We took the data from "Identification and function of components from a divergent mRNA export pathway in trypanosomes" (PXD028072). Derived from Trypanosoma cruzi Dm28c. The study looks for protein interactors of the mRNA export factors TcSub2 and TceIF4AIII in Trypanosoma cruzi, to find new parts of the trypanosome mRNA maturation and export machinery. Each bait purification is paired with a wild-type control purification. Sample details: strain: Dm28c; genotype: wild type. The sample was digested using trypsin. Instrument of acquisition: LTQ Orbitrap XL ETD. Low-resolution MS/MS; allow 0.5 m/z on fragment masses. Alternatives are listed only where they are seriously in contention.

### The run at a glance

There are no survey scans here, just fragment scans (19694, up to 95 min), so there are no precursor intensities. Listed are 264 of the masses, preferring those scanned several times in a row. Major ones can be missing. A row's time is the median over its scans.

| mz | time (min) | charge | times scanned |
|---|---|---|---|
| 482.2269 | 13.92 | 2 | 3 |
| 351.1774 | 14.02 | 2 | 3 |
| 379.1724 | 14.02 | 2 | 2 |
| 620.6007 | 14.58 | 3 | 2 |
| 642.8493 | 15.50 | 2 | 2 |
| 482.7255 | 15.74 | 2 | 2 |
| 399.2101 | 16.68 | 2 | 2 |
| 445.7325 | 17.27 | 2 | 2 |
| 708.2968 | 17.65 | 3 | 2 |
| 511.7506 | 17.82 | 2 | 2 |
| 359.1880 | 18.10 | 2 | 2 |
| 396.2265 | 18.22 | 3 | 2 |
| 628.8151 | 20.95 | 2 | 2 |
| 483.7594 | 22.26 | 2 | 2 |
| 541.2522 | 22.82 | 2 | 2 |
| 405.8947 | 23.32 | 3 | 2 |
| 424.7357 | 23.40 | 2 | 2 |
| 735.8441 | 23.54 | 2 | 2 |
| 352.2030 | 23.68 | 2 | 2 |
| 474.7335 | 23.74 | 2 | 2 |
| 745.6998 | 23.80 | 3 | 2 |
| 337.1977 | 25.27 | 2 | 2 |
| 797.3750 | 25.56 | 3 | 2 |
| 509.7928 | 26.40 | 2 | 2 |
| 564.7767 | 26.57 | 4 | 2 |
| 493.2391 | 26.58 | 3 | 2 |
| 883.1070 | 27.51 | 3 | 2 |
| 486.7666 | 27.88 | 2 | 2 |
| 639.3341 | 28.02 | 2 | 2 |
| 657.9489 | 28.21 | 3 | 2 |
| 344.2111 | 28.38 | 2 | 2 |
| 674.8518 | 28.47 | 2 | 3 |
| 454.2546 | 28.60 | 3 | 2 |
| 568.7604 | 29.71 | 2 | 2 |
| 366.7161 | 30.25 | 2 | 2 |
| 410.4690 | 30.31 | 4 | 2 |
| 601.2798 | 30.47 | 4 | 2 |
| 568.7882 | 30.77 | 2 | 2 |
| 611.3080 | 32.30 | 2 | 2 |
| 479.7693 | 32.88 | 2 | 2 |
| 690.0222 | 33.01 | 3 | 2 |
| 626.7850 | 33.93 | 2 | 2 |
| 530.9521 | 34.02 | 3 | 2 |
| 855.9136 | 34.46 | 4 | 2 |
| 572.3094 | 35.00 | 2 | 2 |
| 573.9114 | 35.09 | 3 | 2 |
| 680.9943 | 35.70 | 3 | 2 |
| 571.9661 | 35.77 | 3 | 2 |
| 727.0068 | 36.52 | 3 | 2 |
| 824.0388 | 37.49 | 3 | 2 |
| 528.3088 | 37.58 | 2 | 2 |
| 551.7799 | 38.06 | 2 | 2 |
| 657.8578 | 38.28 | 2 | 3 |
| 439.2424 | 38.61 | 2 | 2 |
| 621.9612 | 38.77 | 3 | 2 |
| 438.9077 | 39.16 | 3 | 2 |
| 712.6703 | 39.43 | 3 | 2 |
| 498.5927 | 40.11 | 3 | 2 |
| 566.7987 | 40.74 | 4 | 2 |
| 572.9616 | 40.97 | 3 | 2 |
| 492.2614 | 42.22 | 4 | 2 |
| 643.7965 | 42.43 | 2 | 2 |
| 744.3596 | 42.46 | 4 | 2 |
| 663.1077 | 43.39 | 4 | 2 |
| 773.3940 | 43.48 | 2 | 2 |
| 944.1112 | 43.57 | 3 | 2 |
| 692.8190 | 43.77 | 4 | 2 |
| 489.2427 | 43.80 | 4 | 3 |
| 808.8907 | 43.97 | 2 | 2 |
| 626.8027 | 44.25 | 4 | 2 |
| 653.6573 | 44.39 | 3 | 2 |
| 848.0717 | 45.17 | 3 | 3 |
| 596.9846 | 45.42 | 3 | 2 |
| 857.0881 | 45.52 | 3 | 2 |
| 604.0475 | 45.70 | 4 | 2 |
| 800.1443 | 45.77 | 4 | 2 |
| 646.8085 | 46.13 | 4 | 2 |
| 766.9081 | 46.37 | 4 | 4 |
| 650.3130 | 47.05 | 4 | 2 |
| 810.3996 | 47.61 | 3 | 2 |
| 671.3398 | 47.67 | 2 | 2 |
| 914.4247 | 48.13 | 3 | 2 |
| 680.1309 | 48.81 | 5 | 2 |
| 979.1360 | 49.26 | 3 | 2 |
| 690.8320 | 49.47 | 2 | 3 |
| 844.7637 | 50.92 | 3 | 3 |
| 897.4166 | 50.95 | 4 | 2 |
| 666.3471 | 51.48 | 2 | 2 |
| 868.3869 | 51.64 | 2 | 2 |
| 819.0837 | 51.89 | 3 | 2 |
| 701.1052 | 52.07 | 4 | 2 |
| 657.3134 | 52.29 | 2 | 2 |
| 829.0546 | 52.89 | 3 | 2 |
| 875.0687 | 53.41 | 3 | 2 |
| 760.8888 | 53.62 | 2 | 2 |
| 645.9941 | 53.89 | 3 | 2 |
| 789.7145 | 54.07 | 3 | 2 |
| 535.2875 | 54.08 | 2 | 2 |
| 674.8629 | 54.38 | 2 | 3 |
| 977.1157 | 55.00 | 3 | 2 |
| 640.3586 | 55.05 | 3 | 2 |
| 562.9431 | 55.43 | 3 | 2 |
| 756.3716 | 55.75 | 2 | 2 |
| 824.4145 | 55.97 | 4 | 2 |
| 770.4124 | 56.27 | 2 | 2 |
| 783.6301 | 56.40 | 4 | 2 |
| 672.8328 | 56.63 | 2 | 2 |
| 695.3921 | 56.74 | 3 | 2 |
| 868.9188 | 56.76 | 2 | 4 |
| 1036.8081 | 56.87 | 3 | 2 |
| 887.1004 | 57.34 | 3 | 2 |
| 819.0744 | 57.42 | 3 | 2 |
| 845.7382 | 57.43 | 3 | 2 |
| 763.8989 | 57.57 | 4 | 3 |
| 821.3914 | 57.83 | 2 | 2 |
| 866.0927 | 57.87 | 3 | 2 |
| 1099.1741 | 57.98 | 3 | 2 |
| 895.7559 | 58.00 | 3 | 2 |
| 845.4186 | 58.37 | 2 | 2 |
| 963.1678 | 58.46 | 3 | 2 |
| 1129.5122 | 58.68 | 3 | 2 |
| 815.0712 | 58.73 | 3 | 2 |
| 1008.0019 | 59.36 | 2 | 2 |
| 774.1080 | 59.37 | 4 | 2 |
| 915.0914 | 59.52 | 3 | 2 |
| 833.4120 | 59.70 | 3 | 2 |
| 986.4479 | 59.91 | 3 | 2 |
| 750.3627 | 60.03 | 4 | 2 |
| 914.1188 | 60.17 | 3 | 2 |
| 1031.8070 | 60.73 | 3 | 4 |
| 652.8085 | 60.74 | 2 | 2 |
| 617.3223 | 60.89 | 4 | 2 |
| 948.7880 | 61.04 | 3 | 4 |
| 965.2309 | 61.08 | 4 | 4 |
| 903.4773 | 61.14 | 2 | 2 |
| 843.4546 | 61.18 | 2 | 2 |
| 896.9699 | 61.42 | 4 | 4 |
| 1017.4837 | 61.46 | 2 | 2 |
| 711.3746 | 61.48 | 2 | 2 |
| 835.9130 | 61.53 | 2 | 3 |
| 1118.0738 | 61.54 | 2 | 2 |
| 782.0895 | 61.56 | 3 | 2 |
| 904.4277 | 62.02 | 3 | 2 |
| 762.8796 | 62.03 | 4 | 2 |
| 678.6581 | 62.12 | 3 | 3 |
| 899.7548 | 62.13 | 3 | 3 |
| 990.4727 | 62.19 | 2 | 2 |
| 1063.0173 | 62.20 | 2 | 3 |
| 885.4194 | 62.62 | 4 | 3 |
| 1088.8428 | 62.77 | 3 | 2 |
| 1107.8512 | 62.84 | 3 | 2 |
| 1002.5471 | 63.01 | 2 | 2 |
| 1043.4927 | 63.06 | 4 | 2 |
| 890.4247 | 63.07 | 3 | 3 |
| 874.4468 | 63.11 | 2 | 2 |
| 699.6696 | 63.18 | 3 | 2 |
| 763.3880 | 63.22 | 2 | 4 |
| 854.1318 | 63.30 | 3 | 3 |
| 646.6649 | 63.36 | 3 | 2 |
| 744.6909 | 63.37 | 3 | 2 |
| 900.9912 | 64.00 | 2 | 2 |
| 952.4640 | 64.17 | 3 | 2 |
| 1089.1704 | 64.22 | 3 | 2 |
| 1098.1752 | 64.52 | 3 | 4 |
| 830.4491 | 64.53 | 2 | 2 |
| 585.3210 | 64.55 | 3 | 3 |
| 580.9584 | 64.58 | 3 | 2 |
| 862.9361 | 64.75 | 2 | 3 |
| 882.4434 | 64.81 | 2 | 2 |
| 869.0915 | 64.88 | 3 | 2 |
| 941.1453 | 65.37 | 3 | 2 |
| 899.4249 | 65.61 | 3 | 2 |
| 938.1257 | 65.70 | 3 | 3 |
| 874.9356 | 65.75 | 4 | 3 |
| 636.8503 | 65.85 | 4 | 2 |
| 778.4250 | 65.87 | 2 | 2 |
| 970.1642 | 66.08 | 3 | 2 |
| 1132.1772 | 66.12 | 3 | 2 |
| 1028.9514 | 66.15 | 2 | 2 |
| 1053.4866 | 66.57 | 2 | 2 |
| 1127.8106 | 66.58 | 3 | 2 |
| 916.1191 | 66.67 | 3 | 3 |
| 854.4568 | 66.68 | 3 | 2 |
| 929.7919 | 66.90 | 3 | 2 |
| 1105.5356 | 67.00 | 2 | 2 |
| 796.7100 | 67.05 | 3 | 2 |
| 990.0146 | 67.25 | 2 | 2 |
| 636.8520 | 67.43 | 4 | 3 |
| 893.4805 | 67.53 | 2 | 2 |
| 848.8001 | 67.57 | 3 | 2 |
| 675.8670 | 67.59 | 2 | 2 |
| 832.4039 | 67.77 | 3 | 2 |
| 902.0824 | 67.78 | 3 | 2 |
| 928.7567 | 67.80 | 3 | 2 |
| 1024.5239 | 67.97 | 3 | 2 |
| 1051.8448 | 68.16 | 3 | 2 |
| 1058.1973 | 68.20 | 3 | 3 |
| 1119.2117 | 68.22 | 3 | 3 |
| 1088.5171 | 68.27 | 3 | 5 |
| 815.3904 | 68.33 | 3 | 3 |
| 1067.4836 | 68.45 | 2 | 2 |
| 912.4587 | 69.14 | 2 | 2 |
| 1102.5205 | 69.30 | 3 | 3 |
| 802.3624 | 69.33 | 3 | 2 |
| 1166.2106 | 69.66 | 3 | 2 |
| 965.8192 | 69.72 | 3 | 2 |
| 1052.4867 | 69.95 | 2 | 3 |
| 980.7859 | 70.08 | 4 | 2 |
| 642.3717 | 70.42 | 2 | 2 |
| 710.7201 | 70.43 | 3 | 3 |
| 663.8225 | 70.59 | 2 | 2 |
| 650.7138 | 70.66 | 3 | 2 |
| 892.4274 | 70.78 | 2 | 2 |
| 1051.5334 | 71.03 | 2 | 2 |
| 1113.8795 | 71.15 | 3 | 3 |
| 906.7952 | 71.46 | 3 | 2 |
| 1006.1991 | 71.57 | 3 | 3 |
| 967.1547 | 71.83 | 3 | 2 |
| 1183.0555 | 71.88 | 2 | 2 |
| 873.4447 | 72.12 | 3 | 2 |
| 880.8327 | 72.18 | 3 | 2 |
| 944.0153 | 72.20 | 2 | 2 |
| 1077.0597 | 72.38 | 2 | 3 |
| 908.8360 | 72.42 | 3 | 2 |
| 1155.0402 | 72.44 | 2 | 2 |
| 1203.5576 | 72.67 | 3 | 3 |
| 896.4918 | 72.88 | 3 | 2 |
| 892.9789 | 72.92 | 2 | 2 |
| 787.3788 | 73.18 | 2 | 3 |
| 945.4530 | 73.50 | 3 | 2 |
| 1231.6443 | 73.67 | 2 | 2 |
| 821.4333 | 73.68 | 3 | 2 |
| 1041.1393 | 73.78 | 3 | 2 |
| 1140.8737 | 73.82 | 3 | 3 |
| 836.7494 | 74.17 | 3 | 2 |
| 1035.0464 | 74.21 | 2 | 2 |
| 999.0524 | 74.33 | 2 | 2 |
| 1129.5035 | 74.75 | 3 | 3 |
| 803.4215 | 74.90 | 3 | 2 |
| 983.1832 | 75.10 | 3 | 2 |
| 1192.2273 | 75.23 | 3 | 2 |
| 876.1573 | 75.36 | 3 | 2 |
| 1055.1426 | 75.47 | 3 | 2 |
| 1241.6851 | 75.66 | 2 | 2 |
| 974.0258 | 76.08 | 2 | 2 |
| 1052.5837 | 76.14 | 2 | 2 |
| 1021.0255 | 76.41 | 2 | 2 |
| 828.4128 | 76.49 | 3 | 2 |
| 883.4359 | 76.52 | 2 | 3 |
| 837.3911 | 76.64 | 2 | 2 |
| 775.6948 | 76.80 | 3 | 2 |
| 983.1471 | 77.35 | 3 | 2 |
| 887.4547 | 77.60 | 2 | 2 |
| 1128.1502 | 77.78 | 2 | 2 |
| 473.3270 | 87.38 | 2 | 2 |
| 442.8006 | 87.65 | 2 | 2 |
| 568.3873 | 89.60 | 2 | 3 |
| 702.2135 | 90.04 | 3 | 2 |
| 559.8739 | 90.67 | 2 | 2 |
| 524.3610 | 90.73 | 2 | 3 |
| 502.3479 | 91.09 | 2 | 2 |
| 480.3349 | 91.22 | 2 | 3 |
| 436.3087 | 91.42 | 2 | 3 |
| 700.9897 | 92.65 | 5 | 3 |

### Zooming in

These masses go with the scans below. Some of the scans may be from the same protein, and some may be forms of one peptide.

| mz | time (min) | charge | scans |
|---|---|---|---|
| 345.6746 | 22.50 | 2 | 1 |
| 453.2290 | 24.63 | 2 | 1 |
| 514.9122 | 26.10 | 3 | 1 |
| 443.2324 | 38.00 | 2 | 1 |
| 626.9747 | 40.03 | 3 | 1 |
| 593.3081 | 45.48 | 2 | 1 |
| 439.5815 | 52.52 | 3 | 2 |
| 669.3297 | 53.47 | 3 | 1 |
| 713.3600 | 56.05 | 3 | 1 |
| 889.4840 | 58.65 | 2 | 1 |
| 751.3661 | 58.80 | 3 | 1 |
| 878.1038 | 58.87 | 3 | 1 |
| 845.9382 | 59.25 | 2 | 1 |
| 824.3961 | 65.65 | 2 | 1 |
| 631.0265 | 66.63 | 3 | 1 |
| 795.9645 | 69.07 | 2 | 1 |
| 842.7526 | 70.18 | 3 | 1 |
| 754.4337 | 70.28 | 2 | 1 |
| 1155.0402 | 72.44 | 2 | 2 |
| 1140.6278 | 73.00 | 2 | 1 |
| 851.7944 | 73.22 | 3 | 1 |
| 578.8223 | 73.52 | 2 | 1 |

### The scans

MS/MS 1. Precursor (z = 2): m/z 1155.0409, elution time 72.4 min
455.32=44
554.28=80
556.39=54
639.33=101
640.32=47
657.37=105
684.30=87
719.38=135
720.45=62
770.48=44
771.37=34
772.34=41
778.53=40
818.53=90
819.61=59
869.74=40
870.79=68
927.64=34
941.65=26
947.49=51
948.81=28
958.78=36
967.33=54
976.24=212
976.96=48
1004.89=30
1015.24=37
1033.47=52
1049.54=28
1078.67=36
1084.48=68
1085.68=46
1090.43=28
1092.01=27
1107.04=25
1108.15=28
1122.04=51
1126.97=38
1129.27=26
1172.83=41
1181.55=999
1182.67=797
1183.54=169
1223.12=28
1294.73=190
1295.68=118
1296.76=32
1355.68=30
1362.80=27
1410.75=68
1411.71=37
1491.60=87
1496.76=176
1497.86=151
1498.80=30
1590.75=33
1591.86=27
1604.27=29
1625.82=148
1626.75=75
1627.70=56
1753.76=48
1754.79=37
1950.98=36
Ion assignments: 554.28: b5-NH3+, 556.39: y4+, 639.33: y10-H2O++ or y10-NH3++, 684.30: b6+, 719.38: y5+, 720.45: y5+ 13C, 818.53: y6+, 819.61: y6+ 13C, 927.64: y15++, 947.49: y7+, 976.24: y16++, 1084.48: y8+, 1085.68: y8+ 13C, 1181.55: y9+, 1182.67: y9+ 13C, 1294.73: y10+, 1295.68: y10+ 13C, 1362.80: b12+, 1491.60: b13+, 1496.76: y12+, 1497.86: y12+ 13C, 1590.75: b14+, 1591.86: b14+ 13C, 1625.82: y13+, 1626.75: y13+ 13C, 1753.76: b15+, 1754.79: b15+ 13C, 1950.98: y16+
Peptide: [+42.0106]-TTNPDIESDIPHEVYSFFR (confident)

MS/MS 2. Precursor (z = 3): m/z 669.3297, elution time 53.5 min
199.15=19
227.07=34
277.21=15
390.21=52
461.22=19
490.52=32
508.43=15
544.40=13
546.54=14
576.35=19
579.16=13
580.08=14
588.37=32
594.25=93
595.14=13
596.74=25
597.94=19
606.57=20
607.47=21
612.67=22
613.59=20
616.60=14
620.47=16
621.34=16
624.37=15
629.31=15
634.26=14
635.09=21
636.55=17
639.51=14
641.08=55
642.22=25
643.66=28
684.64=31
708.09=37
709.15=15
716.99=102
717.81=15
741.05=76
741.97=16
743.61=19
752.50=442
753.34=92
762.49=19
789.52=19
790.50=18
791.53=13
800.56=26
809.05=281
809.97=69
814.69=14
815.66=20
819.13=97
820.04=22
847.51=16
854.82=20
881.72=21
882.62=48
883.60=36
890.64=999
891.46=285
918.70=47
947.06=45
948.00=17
Ion assignments: 227.07: b2+, 390.21: b3+, 594.25: y15+++, 716.99: y12++, 752.50: y13++, 809.05: y14++, 890.64: y15++, 947.06: y16++
Peptide: LLYIAEQNFDNTHWGGK (fairly confident)

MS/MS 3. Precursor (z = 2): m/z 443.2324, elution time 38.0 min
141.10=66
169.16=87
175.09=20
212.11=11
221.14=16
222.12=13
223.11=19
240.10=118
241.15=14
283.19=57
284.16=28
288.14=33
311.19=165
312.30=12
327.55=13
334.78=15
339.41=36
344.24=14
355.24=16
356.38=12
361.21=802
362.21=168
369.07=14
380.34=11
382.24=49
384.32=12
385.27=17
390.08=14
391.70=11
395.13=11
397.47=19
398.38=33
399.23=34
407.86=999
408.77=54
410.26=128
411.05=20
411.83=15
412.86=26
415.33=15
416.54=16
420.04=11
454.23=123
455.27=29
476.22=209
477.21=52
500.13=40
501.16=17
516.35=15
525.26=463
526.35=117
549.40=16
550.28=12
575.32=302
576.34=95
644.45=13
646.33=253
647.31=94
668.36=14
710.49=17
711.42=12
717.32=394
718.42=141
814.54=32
Ion assignments: 141.10: a2+, 169.16: b2+, 175.09: y1+, 240.10: b3+, 283.19: a4+, 288.14: y4++, 311.19: b4+, 361.21: y2+, 362.21: y2+ 13C, 382.24: a5+, 407.86: y7++, 410.26: b5+, 476.22: y3+, 477.21: y3+ 13C, 525.26: b6+, 526.35: b6+ 13C, 575.32: y4+, 576.34: y4+ 13C, 646.33: y5+, 647.31: y5+ 13C, 717.32: y6+, 718.42: y6+ 13C, 814.54: y7+
Peptide: APAAVDWR (confident)

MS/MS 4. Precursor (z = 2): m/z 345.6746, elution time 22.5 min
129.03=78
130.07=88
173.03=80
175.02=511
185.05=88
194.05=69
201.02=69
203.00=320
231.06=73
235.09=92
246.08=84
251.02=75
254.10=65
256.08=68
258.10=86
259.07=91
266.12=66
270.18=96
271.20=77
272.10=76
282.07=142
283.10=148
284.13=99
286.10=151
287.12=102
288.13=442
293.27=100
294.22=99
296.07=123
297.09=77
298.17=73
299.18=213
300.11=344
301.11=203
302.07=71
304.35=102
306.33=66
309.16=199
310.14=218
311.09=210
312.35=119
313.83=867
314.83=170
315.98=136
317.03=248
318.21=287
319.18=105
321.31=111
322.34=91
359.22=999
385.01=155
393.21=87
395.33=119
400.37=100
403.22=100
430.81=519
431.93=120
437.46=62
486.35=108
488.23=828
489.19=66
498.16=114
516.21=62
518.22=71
Ion assignments: 129.03: y1-H2O+, 175.02: a2+, 185.05: b2-H2O+, 203.00: b2+, 317.03: y3+, 430.81: b5+ or y4+, 488.23: y5+, 489.19: y5+ 13C
Peptide: SDGNGLK (tentative)

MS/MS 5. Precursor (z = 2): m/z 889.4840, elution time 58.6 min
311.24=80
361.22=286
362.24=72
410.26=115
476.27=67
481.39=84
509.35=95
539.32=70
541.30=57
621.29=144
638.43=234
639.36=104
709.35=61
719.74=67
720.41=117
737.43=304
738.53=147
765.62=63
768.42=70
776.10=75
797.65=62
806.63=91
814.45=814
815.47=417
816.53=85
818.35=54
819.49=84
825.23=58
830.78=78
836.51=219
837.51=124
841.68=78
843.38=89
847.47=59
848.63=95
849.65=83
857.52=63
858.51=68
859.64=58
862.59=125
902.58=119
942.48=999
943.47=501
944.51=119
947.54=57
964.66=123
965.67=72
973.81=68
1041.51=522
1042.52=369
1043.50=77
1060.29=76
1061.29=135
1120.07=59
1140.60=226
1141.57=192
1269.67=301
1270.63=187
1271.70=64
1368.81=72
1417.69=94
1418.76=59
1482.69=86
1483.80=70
Against scan 3, the neutral mass is about 892.50 Da heavier. Shared peaks include that scan's y2+, y3+ and y7+. Shifted by that mass: that scan's b6+ to 1417.69 (b15+ here).
Ion assignments: 361.22: y2+, 362.24: y2+ 13C, 410.26: b4+, 476.27: y3+, 481.39: a5+, 509.35: b5+, 621.29: b6-NH3+, 638.43: b6+, 639.36: b6+ 13C, 709.35: a7+, 720.41: b7-NH3+, 737.43: b7+, 738.53: b7+ 13C, 814.45: y7+, 815.47: y7+ 13C, 818.35: b8-H2O+, 819.49: b8-NH3+, 836.51: b8+, 837.51: b8+ 13C, 942.48: y9+, 943.47: y9+ 13C, 947.54: b10-NH3+, 964.66: b10+, 965.67: b10+ 13C, 1041.51: y10+, 1042.52: y10+ 13C, 1140.60: y11+, 1141.57: y11+ 13C, 1269.67: y12+, 1270.63: y12+ 13C, 1368.81: y13+, 1417.69: b15+, 1418.76: b15+ 13C, 1482.69: y14+, 1483.80: y14+ 13C
Peptide: VPVNVEVVGAPAAVDWR (confident)

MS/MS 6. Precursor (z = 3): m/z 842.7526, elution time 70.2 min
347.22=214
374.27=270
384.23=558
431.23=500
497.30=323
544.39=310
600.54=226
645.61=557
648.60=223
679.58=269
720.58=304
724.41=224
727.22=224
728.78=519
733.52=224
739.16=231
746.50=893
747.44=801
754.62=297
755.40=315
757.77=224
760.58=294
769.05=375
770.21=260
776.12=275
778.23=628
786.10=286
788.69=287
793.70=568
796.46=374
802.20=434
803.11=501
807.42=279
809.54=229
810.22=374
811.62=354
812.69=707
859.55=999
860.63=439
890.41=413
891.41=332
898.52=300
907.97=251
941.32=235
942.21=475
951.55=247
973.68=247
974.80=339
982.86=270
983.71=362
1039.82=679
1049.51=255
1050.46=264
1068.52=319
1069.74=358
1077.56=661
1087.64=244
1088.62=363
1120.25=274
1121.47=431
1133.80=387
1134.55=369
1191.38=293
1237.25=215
Ion assignments: 374.27: y3+ or b3+, 431.23: y4+, 544.39: y5+, 645.61: y6+ or y12++, 739.16: y14++, 746.50: y7+, 769.05: b14-H2O++, 778.23: b14++, 859.55: y8+, 860.63: y8+ 13C, 941.32: b17++, 951.55: a8+, 1050.46: b9+, 1121.47: b10+, 1133.80: b21++
Peptide: LPYTLEDM[+15.9949]AADGM[+15.9949]NLLTTLGINK (fairly confident)

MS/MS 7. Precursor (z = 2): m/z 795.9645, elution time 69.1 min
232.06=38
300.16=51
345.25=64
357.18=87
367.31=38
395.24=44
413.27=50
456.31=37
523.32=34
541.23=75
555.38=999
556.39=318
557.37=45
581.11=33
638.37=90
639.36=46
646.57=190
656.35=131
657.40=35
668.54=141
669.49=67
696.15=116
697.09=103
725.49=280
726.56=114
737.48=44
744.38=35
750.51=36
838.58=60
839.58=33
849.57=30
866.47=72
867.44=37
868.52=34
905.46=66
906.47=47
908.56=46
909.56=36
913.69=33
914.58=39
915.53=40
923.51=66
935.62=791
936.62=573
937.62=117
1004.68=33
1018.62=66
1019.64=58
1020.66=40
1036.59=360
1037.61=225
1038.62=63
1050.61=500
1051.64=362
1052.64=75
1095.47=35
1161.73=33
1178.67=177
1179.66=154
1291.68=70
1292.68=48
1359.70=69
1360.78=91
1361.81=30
Ion assignments: 232.06: y2+, 300.16: b3+, 345.25: y3+, 395.24: b4-H2O+, 413.27: b4+, 523.32: b5-H2O+, 541.23: b5+, 555.38: y5+, 556.39: y5+ 13C, 638.37: b6-H2O+, 646.57: y12++, 656.35: b6+, 657.40: b6+ 13C, 668.54: y6+, 669.49: y6+ 13C, 696.15: y13++, 725.49: y7+, 726.56: y7+ 13C, 838.58: y8+, 839.58: y8+ 13C, 849.57: b8-NH3+, 866.47: b8+, 867.44: b8+ 13C, 905.46: b9-H2O+, 923.51: b9+, 935.62: y9+, 936.62: y9+ 13C, 1018.62: b10-H2O+, 1036.59: b10+, 1037.61: b10+ 13C, 1050.61: y10+, 1051.64: y10+ 13C, 1161.73: y11-NH3+, 1178.67: y11+, 1179.66: y11+ 13C, 1359.70: b13+
Peptide: EAVLQDPLGLPIIGR (confident)

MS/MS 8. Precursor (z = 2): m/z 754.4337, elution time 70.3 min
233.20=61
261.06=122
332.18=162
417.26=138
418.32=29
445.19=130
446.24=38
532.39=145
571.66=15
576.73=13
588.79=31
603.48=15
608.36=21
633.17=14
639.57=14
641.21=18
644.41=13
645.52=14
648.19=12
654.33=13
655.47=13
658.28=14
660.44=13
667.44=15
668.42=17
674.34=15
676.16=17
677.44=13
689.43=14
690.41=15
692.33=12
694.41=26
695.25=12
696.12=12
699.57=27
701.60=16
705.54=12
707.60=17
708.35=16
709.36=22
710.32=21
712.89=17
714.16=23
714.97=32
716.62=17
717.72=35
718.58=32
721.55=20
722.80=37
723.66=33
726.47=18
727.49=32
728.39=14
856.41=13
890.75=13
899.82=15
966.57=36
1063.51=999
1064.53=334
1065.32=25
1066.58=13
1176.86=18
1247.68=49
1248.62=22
Ion assignments: 233.20: a2+, 261.06: b2+, 332.18: b3+, 417.26: a4+, 445.19: b4+, 446.24: b4+ 13C, 532.39: y9++, 588.79: y10++, 966.57: y8+, 1063.51: y9+, 1064.53: y9+ 13C, 1247.68: y11+, 1248.62: y11+ 13C
Peptide: FLAIPPITTIMYK (confident)

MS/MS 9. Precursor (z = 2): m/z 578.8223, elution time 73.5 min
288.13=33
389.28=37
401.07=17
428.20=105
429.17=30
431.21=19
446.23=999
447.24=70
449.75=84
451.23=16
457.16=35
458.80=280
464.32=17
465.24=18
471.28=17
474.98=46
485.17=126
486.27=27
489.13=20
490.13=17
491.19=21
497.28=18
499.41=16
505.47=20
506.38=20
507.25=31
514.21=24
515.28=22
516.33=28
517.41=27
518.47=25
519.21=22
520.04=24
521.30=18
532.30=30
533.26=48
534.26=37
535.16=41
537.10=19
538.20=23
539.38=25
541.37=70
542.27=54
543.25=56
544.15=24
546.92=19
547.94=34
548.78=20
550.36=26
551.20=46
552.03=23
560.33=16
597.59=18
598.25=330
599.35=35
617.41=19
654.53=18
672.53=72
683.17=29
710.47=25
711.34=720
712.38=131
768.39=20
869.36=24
Ion assignments: 288.13: y2+, 389.28: y3+, 428.20: y4-H2O+, 446.23: y4+, 447.24: y4+ 13C, 449.75: y8-H2O++, 457.16: a4+, 458.80: y8++, 485.17: b4+, 486.27: b4+ 13C, 541.37: y5-H2O+, 598.25: b5+, 599.35: b5+ 13C, 711.34: b6+, 712.38: b6+ 13C, 869.36: b8+
Peptide: [-17.0265]-QEPFLLGTLR (confident)

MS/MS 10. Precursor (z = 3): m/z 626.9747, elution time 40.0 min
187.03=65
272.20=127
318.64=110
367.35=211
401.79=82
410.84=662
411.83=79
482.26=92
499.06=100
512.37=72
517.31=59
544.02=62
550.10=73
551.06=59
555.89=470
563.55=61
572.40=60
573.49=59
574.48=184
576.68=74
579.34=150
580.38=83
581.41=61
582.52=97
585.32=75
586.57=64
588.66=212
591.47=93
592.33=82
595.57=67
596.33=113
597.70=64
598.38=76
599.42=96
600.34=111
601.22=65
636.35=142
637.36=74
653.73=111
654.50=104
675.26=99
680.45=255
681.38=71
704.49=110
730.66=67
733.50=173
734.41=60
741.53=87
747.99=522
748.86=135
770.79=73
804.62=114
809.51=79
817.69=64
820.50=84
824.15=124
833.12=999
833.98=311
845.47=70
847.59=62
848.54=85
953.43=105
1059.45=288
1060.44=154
Ion assignments: 187.03: a2+, 272.20: b3+, 410.84: y8++, 482.26: y4+, 499.06: y14+++, 555.89: y16+++, 579.34: y5+, 585.32: y11++, 588.66: y17+++, 636.35: y6+, 637.36: y6+ 13C, 653.73: y12++, 704.49: y13++, 733.50: y7+, 734.41: y7+ 13C, 747.99: y14++, 804.62: y15++, 820.50: y8+, 824.15: y16-H2O++, 833.12: y16++, 1059.45: b10+, 1060.44: b10+ 13C
Peptide: DVGLSTHFSDSPGPHVAR (confident)

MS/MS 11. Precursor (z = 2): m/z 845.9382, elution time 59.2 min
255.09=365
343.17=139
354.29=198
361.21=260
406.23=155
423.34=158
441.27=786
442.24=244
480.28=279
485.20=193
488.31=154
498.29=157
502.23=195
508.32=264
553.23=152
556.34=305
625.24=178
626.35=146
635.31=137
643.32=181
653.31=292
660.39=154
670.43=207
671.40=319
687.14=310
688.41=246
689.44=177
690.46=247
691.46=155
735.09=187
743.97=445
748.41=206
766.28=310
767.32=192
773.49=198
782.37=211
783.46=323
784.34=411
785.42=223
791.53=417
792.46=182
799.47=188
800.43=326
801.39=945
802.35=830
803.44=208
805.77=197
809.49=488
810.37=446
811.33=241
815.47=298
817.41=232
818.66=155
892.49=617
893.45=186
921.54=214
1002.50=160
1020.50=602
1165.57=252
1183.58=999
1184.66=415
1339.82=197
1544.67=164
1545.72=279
Ion assignments: 480.28: a5+, 488.31: y4+, 508.32: b5+, 643.32: a6+, 653.31: b6-H2O+, 670.43: y12++, 671.40: b6+, 690.46: y6+, 735.09: y13-H2O++, 743.97: y13++, 773.49: y7-H2O+, 782.37: b7-NH3+, 791.53: y7+, 792.46: y7+ 13C, 799.47: b7+, 817.41: y14++, 892.49: y8+, 893.45: y8+ 13C, 1002.50: y9-H2O+, 1020.50: y9+, 1165.57: y10-H2O+, 1183.58: y10+, 1184.66: y10+ 13C, 1339.82: y12+, 1544.67: b14+
Peptide: GFFGVYQTTTTELVK (confident)

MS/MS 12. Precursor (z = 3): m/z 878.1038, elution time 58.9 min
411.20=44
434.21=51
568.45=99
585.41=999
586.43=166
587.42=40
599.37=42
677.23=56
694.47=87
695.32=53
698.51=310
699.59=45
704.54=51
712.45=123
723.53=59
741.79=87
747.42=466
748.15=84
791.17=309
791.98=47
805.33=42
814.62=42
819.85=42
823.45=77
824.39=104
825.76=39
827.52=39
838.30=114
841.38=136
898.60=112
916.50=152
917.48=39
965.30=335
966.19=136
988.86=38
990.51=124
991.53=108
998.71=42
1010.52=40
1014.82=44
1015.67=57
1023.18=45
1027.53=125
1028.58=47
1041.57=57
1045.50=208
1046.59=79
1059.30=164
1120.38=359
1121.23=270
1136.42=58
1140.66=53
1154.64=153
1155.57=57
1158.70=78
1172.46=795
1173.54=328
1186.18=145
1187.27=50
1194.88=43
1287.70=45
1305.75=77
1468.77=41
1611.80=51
Ion assignments: 568.45: y5-H2O+ or y10-H2O++, 704.54: b6+, 723.53: y6+, 741.79: y13++, 747.42: y21+++, 791.17: y14++, 805.33: y7-NH3+, 965.30: y18++, 990.51: y9+, 1120.38: y21++
Peptide: YVMPNVGFSGVNTLYPAVHPQDAR (fairly confident)

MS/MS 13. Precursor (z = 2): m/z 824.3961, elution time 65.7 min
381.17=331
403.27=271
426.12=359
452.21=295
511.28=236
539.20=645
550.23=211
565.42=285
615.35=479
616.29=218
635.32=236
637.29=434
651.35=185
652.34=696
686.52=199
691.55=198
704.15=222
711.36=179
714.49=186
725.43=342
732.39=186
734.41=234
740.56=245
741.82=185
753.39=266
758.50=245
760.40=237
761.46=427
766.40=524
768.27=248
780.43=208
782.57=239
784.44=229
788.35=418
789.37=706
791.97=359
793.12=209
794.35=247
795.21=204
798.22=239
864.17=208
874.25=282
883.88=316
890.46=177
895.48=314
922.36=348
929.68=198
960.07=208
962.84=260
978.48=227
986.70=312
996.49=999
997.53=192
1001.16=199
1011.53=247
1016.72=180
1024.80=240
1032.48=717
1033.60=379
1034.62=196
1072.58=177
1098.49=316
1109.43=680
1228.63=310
Ion assignments: 403.27: y3+, 426.12: b4+, 511.28: a5+, 539.20: b5+, 550.23: y4+, 635.32: b6-NH3+, 637.29: y5+, 652.34: b6+, 740.56: y12++, 753.39: b7+, 766.40: y6+, 895.48: y7+, 978.48: y8-H2O+, 996.49: y8+, 997.53: y8+ 13C, 1011.53: b9+, 1098.49: b10+, 1109.43: y9+
Peptide: [-17.0265]-QGQEIITEESFDLR (confident)

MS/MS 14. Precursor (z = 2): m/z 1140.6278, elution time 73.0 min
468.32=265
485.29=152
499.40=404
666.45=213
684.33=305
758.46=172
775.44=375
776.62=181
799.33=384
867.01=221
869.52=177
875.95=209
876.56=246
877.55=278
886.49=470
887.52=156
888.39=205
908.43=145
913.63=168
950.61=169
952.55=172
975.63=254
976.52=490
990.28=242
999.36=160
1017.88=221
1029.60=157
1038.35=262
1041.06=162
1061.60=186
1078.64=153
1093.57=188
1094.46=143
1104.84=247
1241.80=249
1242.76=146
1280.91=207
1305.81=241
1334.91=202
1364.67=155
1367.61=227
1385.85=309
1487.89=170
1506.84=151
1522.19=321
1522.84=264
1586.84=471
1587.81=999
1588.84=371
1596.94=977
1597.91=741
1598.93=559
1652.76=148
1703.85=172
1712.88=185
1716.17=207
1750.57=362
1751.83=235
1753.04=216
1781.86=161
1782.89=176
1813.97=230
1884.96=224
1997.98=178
Ion assignments: 468.32: b5+, 666.45: b7-H2O+, 684.33: b7+, 758.46: y7+, 799.33: y15++, 869.52: y8-NH3+, 877.55: b9-H2O+, 886.49: y8+, 887.52: y8+ 13C, 952.55: b10+, 990.28: y19-H2O++, 999.36: y19++, 1241.80: y11+, 1242.76: y11+ 13C, 1385.85: y13+, 1522.84: b15+, 1596.94: y15+, 1597.91: y15+ 13C
Peptide: SPVLATDPNGSELIQNTLGLLK (fairly confident)

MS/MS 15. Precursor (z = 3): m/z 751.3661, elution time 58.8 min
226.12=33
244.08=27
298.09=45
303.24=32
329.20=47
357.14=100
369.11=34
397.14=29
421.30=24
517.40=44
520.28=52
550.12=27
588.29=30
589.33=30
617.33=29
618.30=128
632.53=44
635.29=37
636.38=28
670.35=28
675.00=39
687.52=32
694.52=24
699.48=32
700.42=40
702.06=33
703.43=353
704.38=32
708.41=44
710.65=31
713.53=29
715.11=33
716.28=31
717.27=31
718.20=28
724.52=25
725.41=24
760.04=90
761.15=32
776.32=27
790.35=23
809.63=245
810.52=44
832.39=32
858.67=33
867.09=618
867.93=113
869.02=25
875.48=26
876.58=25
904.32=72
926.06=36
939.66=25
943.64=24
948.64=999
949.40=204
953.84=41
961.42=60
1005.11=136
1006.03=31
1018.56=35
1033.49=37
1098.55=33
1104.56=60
Ion assignments: 226.12: b2-H2O+, 244.08: b2+, 329.20: a3+, 357.14: b3+, 517.40: y5+, 520.28: b4+, 618.30: y11++ or b5-NH3+, 635.29: b5+, 675.00: y12++, 703.43: y13++, 760.04: y14++, 809.63: y15++, 832.39: y8+, 867.09: y16++, 904.32: b8+, 926.06: b16++, 948.64: y17++, 1005.11: y18++, 1098.55: y10+
Peptide: [+42.0106]-SNLYDVLGIHHEAEDDAIAK (confident)

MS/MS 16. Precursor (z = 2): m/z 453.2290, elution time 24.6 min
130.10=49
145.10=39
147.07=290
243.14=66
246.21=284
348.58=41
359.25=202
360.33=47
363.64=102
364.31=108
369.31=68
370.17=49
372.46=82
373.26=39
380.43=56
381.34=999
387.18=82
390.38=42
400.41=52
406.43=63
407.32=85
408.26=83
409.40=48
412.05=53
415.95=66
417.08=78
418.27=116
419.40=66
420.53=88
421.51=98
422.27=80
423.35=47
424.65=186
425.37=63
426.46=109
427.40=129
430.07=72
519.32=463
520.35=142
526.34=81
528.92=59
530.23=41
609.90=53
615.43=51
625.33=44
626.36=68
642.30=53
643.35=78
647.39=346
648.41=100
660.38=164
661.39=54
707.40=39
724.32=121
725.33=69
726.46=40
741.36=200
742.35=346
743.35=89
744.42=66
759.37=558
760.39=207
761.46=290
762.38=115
Ion assignments: 130.10: y1-NH3+, 145.10: b2+, 147.07: y1+, 246.21: y2+, 359.25: y3+, 360.33: y3+ 13C, 381.34: y6++, 387.18: b4+, 424.65: y7++, 519.32: y4+, 520.35: y4+ 13C, 530.23: b5-NH3+, 642.30: b6-H2O+, 643.35: b6-NH3+, 647.39: y5+, 648.41: y5+ 13C, 660.38: b6+, 661.39: b6+ 13C, 741.36: b7-H2O+, 742.35: b7-NH3+, 743.35: b7-NH3+ 13C, 759.37: b7+, 760.39: b7+ 13C, 761.46: y6+, 762.38: y6+ 13C
Peptide: GSNQC[+57.0215]LVK (confident)

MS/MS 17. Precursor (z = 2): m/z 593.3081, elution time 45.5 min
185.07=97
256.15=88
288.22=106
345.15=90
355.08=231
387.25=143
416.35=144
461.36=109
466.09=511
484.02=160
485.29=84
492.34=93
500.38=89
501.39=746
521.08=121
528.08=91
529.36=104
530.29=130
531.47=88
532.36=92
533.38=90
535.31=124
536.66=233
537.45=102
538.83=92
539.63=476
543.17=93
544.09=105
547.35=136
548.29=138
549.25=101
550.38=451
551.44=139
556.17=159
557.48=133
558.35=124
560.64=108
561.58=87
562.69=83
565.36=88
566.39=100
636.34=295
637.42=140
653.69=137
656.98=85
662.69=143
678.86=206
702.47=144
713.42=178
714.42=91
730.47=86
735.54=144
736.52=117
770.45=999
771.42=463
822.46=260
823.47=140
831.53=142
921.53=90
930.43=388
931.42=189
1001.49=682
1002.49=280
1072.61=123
Ion assignments: 185.07: b2+, 256.15: b3+, 288.22: y2+, 387.25: y3+, 416.35: b4+, 466.09: y7++, 501.39: y8++, 532.36: y4-H2O+, 550.38: y4+, 551.44: y4+ 13C, 636.34: b6+, 637.42: b6+ 13C, 713.42: y5+, 714.42: y5+ 13C, 770.45: y6+, 771.42: y6+ 13C, 930.43: y7+, 931.42: y7+ 13C, 1001.49: y8+, 1002.49: y8+ 13C, 1072.61: y9+
Peptide: IAAC[+57.0215]GYYVIR (confident)

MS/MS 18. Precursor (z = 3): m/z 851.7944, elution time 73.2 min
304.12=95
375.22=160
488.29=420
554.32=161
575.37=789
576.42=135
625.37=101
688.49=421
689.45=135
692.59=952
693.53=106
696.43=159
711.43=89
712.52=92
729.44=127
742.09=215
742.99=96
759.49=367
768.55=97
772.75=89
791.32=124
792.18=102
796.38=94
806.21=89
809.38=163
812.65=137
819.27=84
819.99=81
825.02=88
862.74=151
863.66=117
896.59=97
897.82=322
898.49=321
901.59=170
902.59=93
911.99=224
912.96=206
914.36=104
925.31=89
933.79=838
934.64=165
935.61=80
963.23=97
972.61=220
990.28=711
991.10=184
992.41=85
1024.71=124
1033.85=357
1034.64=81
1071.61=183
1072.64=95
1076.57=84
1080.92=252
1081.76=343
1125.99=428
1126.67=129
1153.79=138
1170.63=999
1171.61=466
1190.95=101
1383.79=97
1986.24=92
Ion assignments: 304.12: y2+, 375.22: y3+, 488.29: y4+, 575.37: y5+, 576.42: y5+ 13C, 688.49: y6+, 689.45: y6+ 13C, 692.59: y15++, 711.43: b7-H2O+, 712.52: b7-NH3+, 729.44: b7+, 742.09: y16++, 759.49: y7+, 791.32: y17++ or b16++, 862.74: b18++, 897.82: b19++, 901.59: y9+, 902.59: y9+ 13C, 933.79: b20++, 972.61: y10+ or b9+, 990.28: b21++, 1024.71: b22-H2O++, 1033.85: b22++, 1071.61: b10+, 1072.64: b10+ 13C, 1125.99: b24++, 1170.63: b11+, 1171.61: b11+ 13C, 1383.79: y15+
Peptide: ALQFGLVNEVVPEGGAAAAALSLAER (fairly confident)

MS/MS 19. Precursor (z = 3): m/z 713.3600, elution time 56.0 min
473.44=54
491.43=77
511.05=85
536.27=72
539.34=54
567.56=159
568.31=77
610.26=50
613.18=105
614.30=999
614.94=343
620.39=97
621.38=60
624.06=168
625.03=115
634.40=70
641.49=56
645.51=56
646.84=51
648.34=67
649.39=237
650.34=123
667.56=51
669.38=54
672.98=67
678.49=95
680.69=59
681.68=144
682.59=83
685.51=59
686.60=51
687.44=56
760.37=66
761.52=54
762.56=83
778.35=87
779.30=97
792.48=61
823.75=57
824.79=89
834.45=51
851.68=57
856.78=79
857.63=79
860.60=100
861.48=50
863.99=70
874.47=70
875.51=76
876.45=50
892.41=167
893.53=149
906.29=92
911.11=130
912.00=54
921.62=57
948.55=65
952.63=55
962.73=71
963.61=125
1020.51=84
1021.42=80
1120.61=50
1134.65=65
Ion assignments: 491.43: y5+, 511.05: b8++, 567.56: b9++, 614.94: b10-H2O++, 620.39: y6+, 624.06: b10++, 778.35: b6+ or y8+, 824.79: b14++, 892.41: y9+, 1020.51: b8+
Peptide: EREYEALELLNSAEATTAK (tentative)

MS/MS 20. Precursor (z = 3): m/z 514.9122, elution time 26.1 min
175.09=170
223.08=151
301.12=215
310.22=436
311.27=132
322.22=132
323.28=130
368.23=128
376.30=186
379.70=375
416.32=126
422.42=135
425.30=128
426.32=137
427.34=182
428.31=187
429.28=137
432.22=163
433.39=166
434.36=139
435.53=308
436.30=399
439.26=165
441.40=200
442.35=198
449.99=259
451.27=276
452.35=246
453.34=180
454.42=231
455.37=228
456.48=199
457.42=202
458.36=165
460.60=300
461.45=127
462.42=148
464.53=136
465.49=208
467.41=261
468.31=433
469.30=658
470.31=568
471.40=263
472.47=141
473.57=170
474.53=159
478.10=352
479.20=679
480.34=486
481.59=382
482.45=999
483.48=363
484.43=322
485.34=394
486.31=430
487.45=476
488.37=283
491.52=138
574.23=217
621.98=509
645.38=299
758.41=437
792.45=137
Ion assignments: 175.09: y1+, 301.12: b2+, 376.30: b7++, 432.22: y3+, 449.99: b8++, 465.49: y8++, 485.34: b9++, 574.23: y5+, 621.98: y12++, 645.38: y6+, 792.45: y7+
Peptide: YHNGAAHFAAAQER (leaning)

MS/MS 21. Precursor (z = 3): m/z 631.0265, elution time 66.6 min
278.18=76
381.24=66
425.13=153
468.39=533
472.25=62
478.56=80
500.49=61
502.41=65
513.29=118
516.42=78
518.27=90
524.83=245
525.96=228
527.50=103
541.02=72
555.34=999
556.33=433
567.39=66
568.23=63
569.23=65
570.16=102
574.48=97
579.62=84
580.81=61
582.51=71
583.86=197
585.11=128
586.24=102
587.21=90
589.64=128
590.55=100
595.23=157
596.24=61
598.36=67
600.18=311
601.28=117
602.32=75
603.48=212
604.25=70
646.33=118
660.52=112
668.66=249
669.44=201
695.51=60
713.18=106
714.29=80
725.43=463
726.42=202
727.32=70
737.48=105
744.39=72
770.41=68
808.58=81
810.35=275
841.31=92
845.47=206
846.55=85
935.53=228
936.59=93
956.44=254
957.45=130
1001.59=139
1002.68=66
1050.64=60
Compared with scan 7, the neutral mass is about 300.14 Da heavier. The peaks in common include scan 7's y5+, y7+, y9+, y10+ and y12++. Moved by the same mass: scan 7's b3+ to 600.18 (b6+ here), b5+ to 841.31 (b8+ here), b6+ to 956.44 (b9+ here).
Ion assignments: 278.18: y5++, 468.39: y9++, 518.27: b10-H2O++, 527.50: b10++, 555.34: y5+, 556.33: y5+ 13C, 583.86: b11++, 600.18: b6+, 601.28: b6+ 13C, 603.48: b12-H2O++, 646.33: y12++, 725.43: y7+, 726.42: y7+ 13C, 841.31: b8+, 935.53: y9+, 936.59: y9+ 13C, 956.44: b9+, 957.45: b9+ 13C, 1050.64: y10+
Peptide: N[+0.9840]GKEAVLQDPLGLPIIGR (fairly confident)

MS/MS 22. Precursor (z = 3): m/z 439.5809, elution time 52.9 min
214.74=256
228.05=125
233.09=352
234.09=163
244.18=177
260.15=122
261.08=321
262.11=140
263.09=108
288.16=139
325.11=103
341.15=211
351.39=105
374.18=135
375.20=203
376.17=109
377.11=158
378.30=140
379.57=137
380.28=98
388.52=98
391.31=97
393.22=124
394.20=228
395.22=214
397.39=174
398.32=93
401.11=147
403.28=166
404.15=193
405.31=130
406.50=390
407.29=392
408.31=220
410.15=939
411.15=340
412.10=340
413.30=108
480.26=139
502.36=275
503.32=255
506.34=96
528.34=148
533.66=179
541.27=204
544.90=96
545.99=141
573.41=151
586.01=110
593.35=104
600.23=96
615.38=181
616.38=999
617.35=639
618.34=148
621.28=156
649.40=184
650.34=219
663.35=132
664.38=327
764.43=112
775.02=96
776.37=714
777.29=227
Ion assignments: no assignments
Peptide: no confident match

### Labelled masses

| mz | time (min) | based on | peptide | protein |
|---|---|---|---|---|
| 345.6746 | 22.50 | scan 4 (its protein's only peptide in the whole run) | SDGNGLK (only a guess) | RNA helicase (A0A2V2WFT3), if the peptide is right (rests on one peptide) |
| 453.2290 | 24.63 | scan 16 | GSNQC[+57.0215]LVK | Putative cysteine peptidase (A0A2V2UR75) |
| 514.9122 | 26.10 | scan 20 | YHNGAAHFAAAQER (uncertain) | Putative cysteine peptidase (A0A2V2UR75), if the peptide is right |
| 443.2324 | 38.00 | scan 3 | APAAVDWR | Putative cysteine peptidase (A0A2V2UR75) |
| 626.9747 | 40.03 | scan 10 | DVGLSTHFSDSPGPHVAR | Hydrolase (V5BER0) |
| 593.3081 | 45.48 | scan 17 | IAAC[+57.0215]GYYVIR | Hydrolase (V5BER0) |
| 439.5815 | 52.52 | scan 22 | unknown | - |
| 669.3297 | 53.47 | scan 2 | LLYIAEQNFDNTHWGGK | D-alanyl-glycyl endopeptidase-like protein (A0A2V2VQW7) |
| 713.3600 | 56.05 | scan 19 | EREYEALELLNSAEATTAK (uncertain) | D-alanyl-glycyl endopeptidase-like protein (A0A2V2VQW7), if the peptide is right |
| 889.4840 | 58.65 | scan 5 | VPVNVEVVGAPAAVDWR | Putative cysteine peptidase (A0A2V2UR75) |
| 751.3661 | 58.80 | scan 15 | [+42.0106]-SNLYDVLGIHHEAEDDAIAK | Heat shock protein-like protein (V5B662) |
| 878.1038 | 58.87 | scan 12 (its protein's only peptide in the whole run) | YVMPNVGFSGVNTLYPAVHPQDAR | Derlin (V5BIJ4) (rests on one peptide) |
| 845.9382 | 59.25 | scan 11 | GFFGVYQTTTTELVK | Eukaryotic translation initiation factor 3 subunit L (V5BV76) |
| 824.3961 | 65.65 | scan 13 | [-17.0265]-QGQEIITEESFDLR | Heat shock protein-like protein (V5B662) |
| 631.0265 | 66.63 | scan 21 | N[+0.9840]GKEAVLQDPLGLPIIGR | D-alanyl-glycyl endopeptidase-like protein (A0A2V2VQW7) |
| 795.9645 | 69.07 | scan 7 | EAVLQDPLGLPIIGR | D-alanyl-glycyl endopeptidase-like protein (A0A2V2VQW7) |
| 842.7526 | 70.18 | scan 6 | LPYTLEDM[+15.9949]AADGM[+15.9949]NLLTTLGINK | Hydrolase (V5BER0) |
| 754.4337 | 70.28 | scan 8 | FLAIPPITTIMYK | Eukaryotic translation initiation factor 3 subunit L (V5BV76) |
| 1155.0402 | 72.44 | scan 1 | [+42.0106]-TTNPDIESDIPHEVYSFFR | Eukaryotic translation initiation factor 3 subunit L (V5BV76) |
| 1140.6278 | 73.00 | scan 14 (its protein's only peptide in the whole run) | SPVLATDPNGSELIQNTLGLLK | Pumilio/PUF RNA binding protein 1 (V5BV90) (rests on one peptide) |
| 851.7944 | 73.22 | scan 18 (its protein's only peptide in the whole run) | ALQFGLVNEVVPEGGAAAAALSLAER | Enoyl-CoA hydratase/isomerase family protein (V5BNA5) (rests on one peptide) |
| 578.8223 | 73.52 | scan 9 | [-17.0265]-QEPFLLGTLR | D-alanyl-glycyl endopeptidase-like protein (A0A2V2VQW7) |

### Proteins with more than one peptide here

- Scans 1, 8 and 11: 3 peptides of Eukaryotic translation initiation factor 3 subunit L (TCDM_01223, V5BV76). These scans cover residues 2-20, 339-351 and 378-392 of its 489 residues.
- Scans 2, 7, 9 and 21: 4 peptides of D-alanyl-glycyl endopeptidase-like protein (C4B63_11g59, A0A2V2VQW7). These scans cover residues 98-107, 233-249 and 261-278 of its 294 residues. Scan 19 may belong here too.
- Scans 3, 5 and 16: 3 peptides of Putative cysteine peptidase (C4B63_202g27, A0A2V2UR75). These scans cover residues 114-130 and 321-328 of its 467 residues. Scan 20 may belong here too.
- Scans 6, 10 and 17: 3 peptides of Hydrolase (TCDM_05110, V5BER0). These scans cover residues 57-66, 71-88 and 101-123 of its 312 residues.
- Scans 13 and 15: 2 peptides of Heat shock protein-like protein (TCDM_10924, V5B662). These scans cover residues 2-21 and 171-184 of its 319 residues.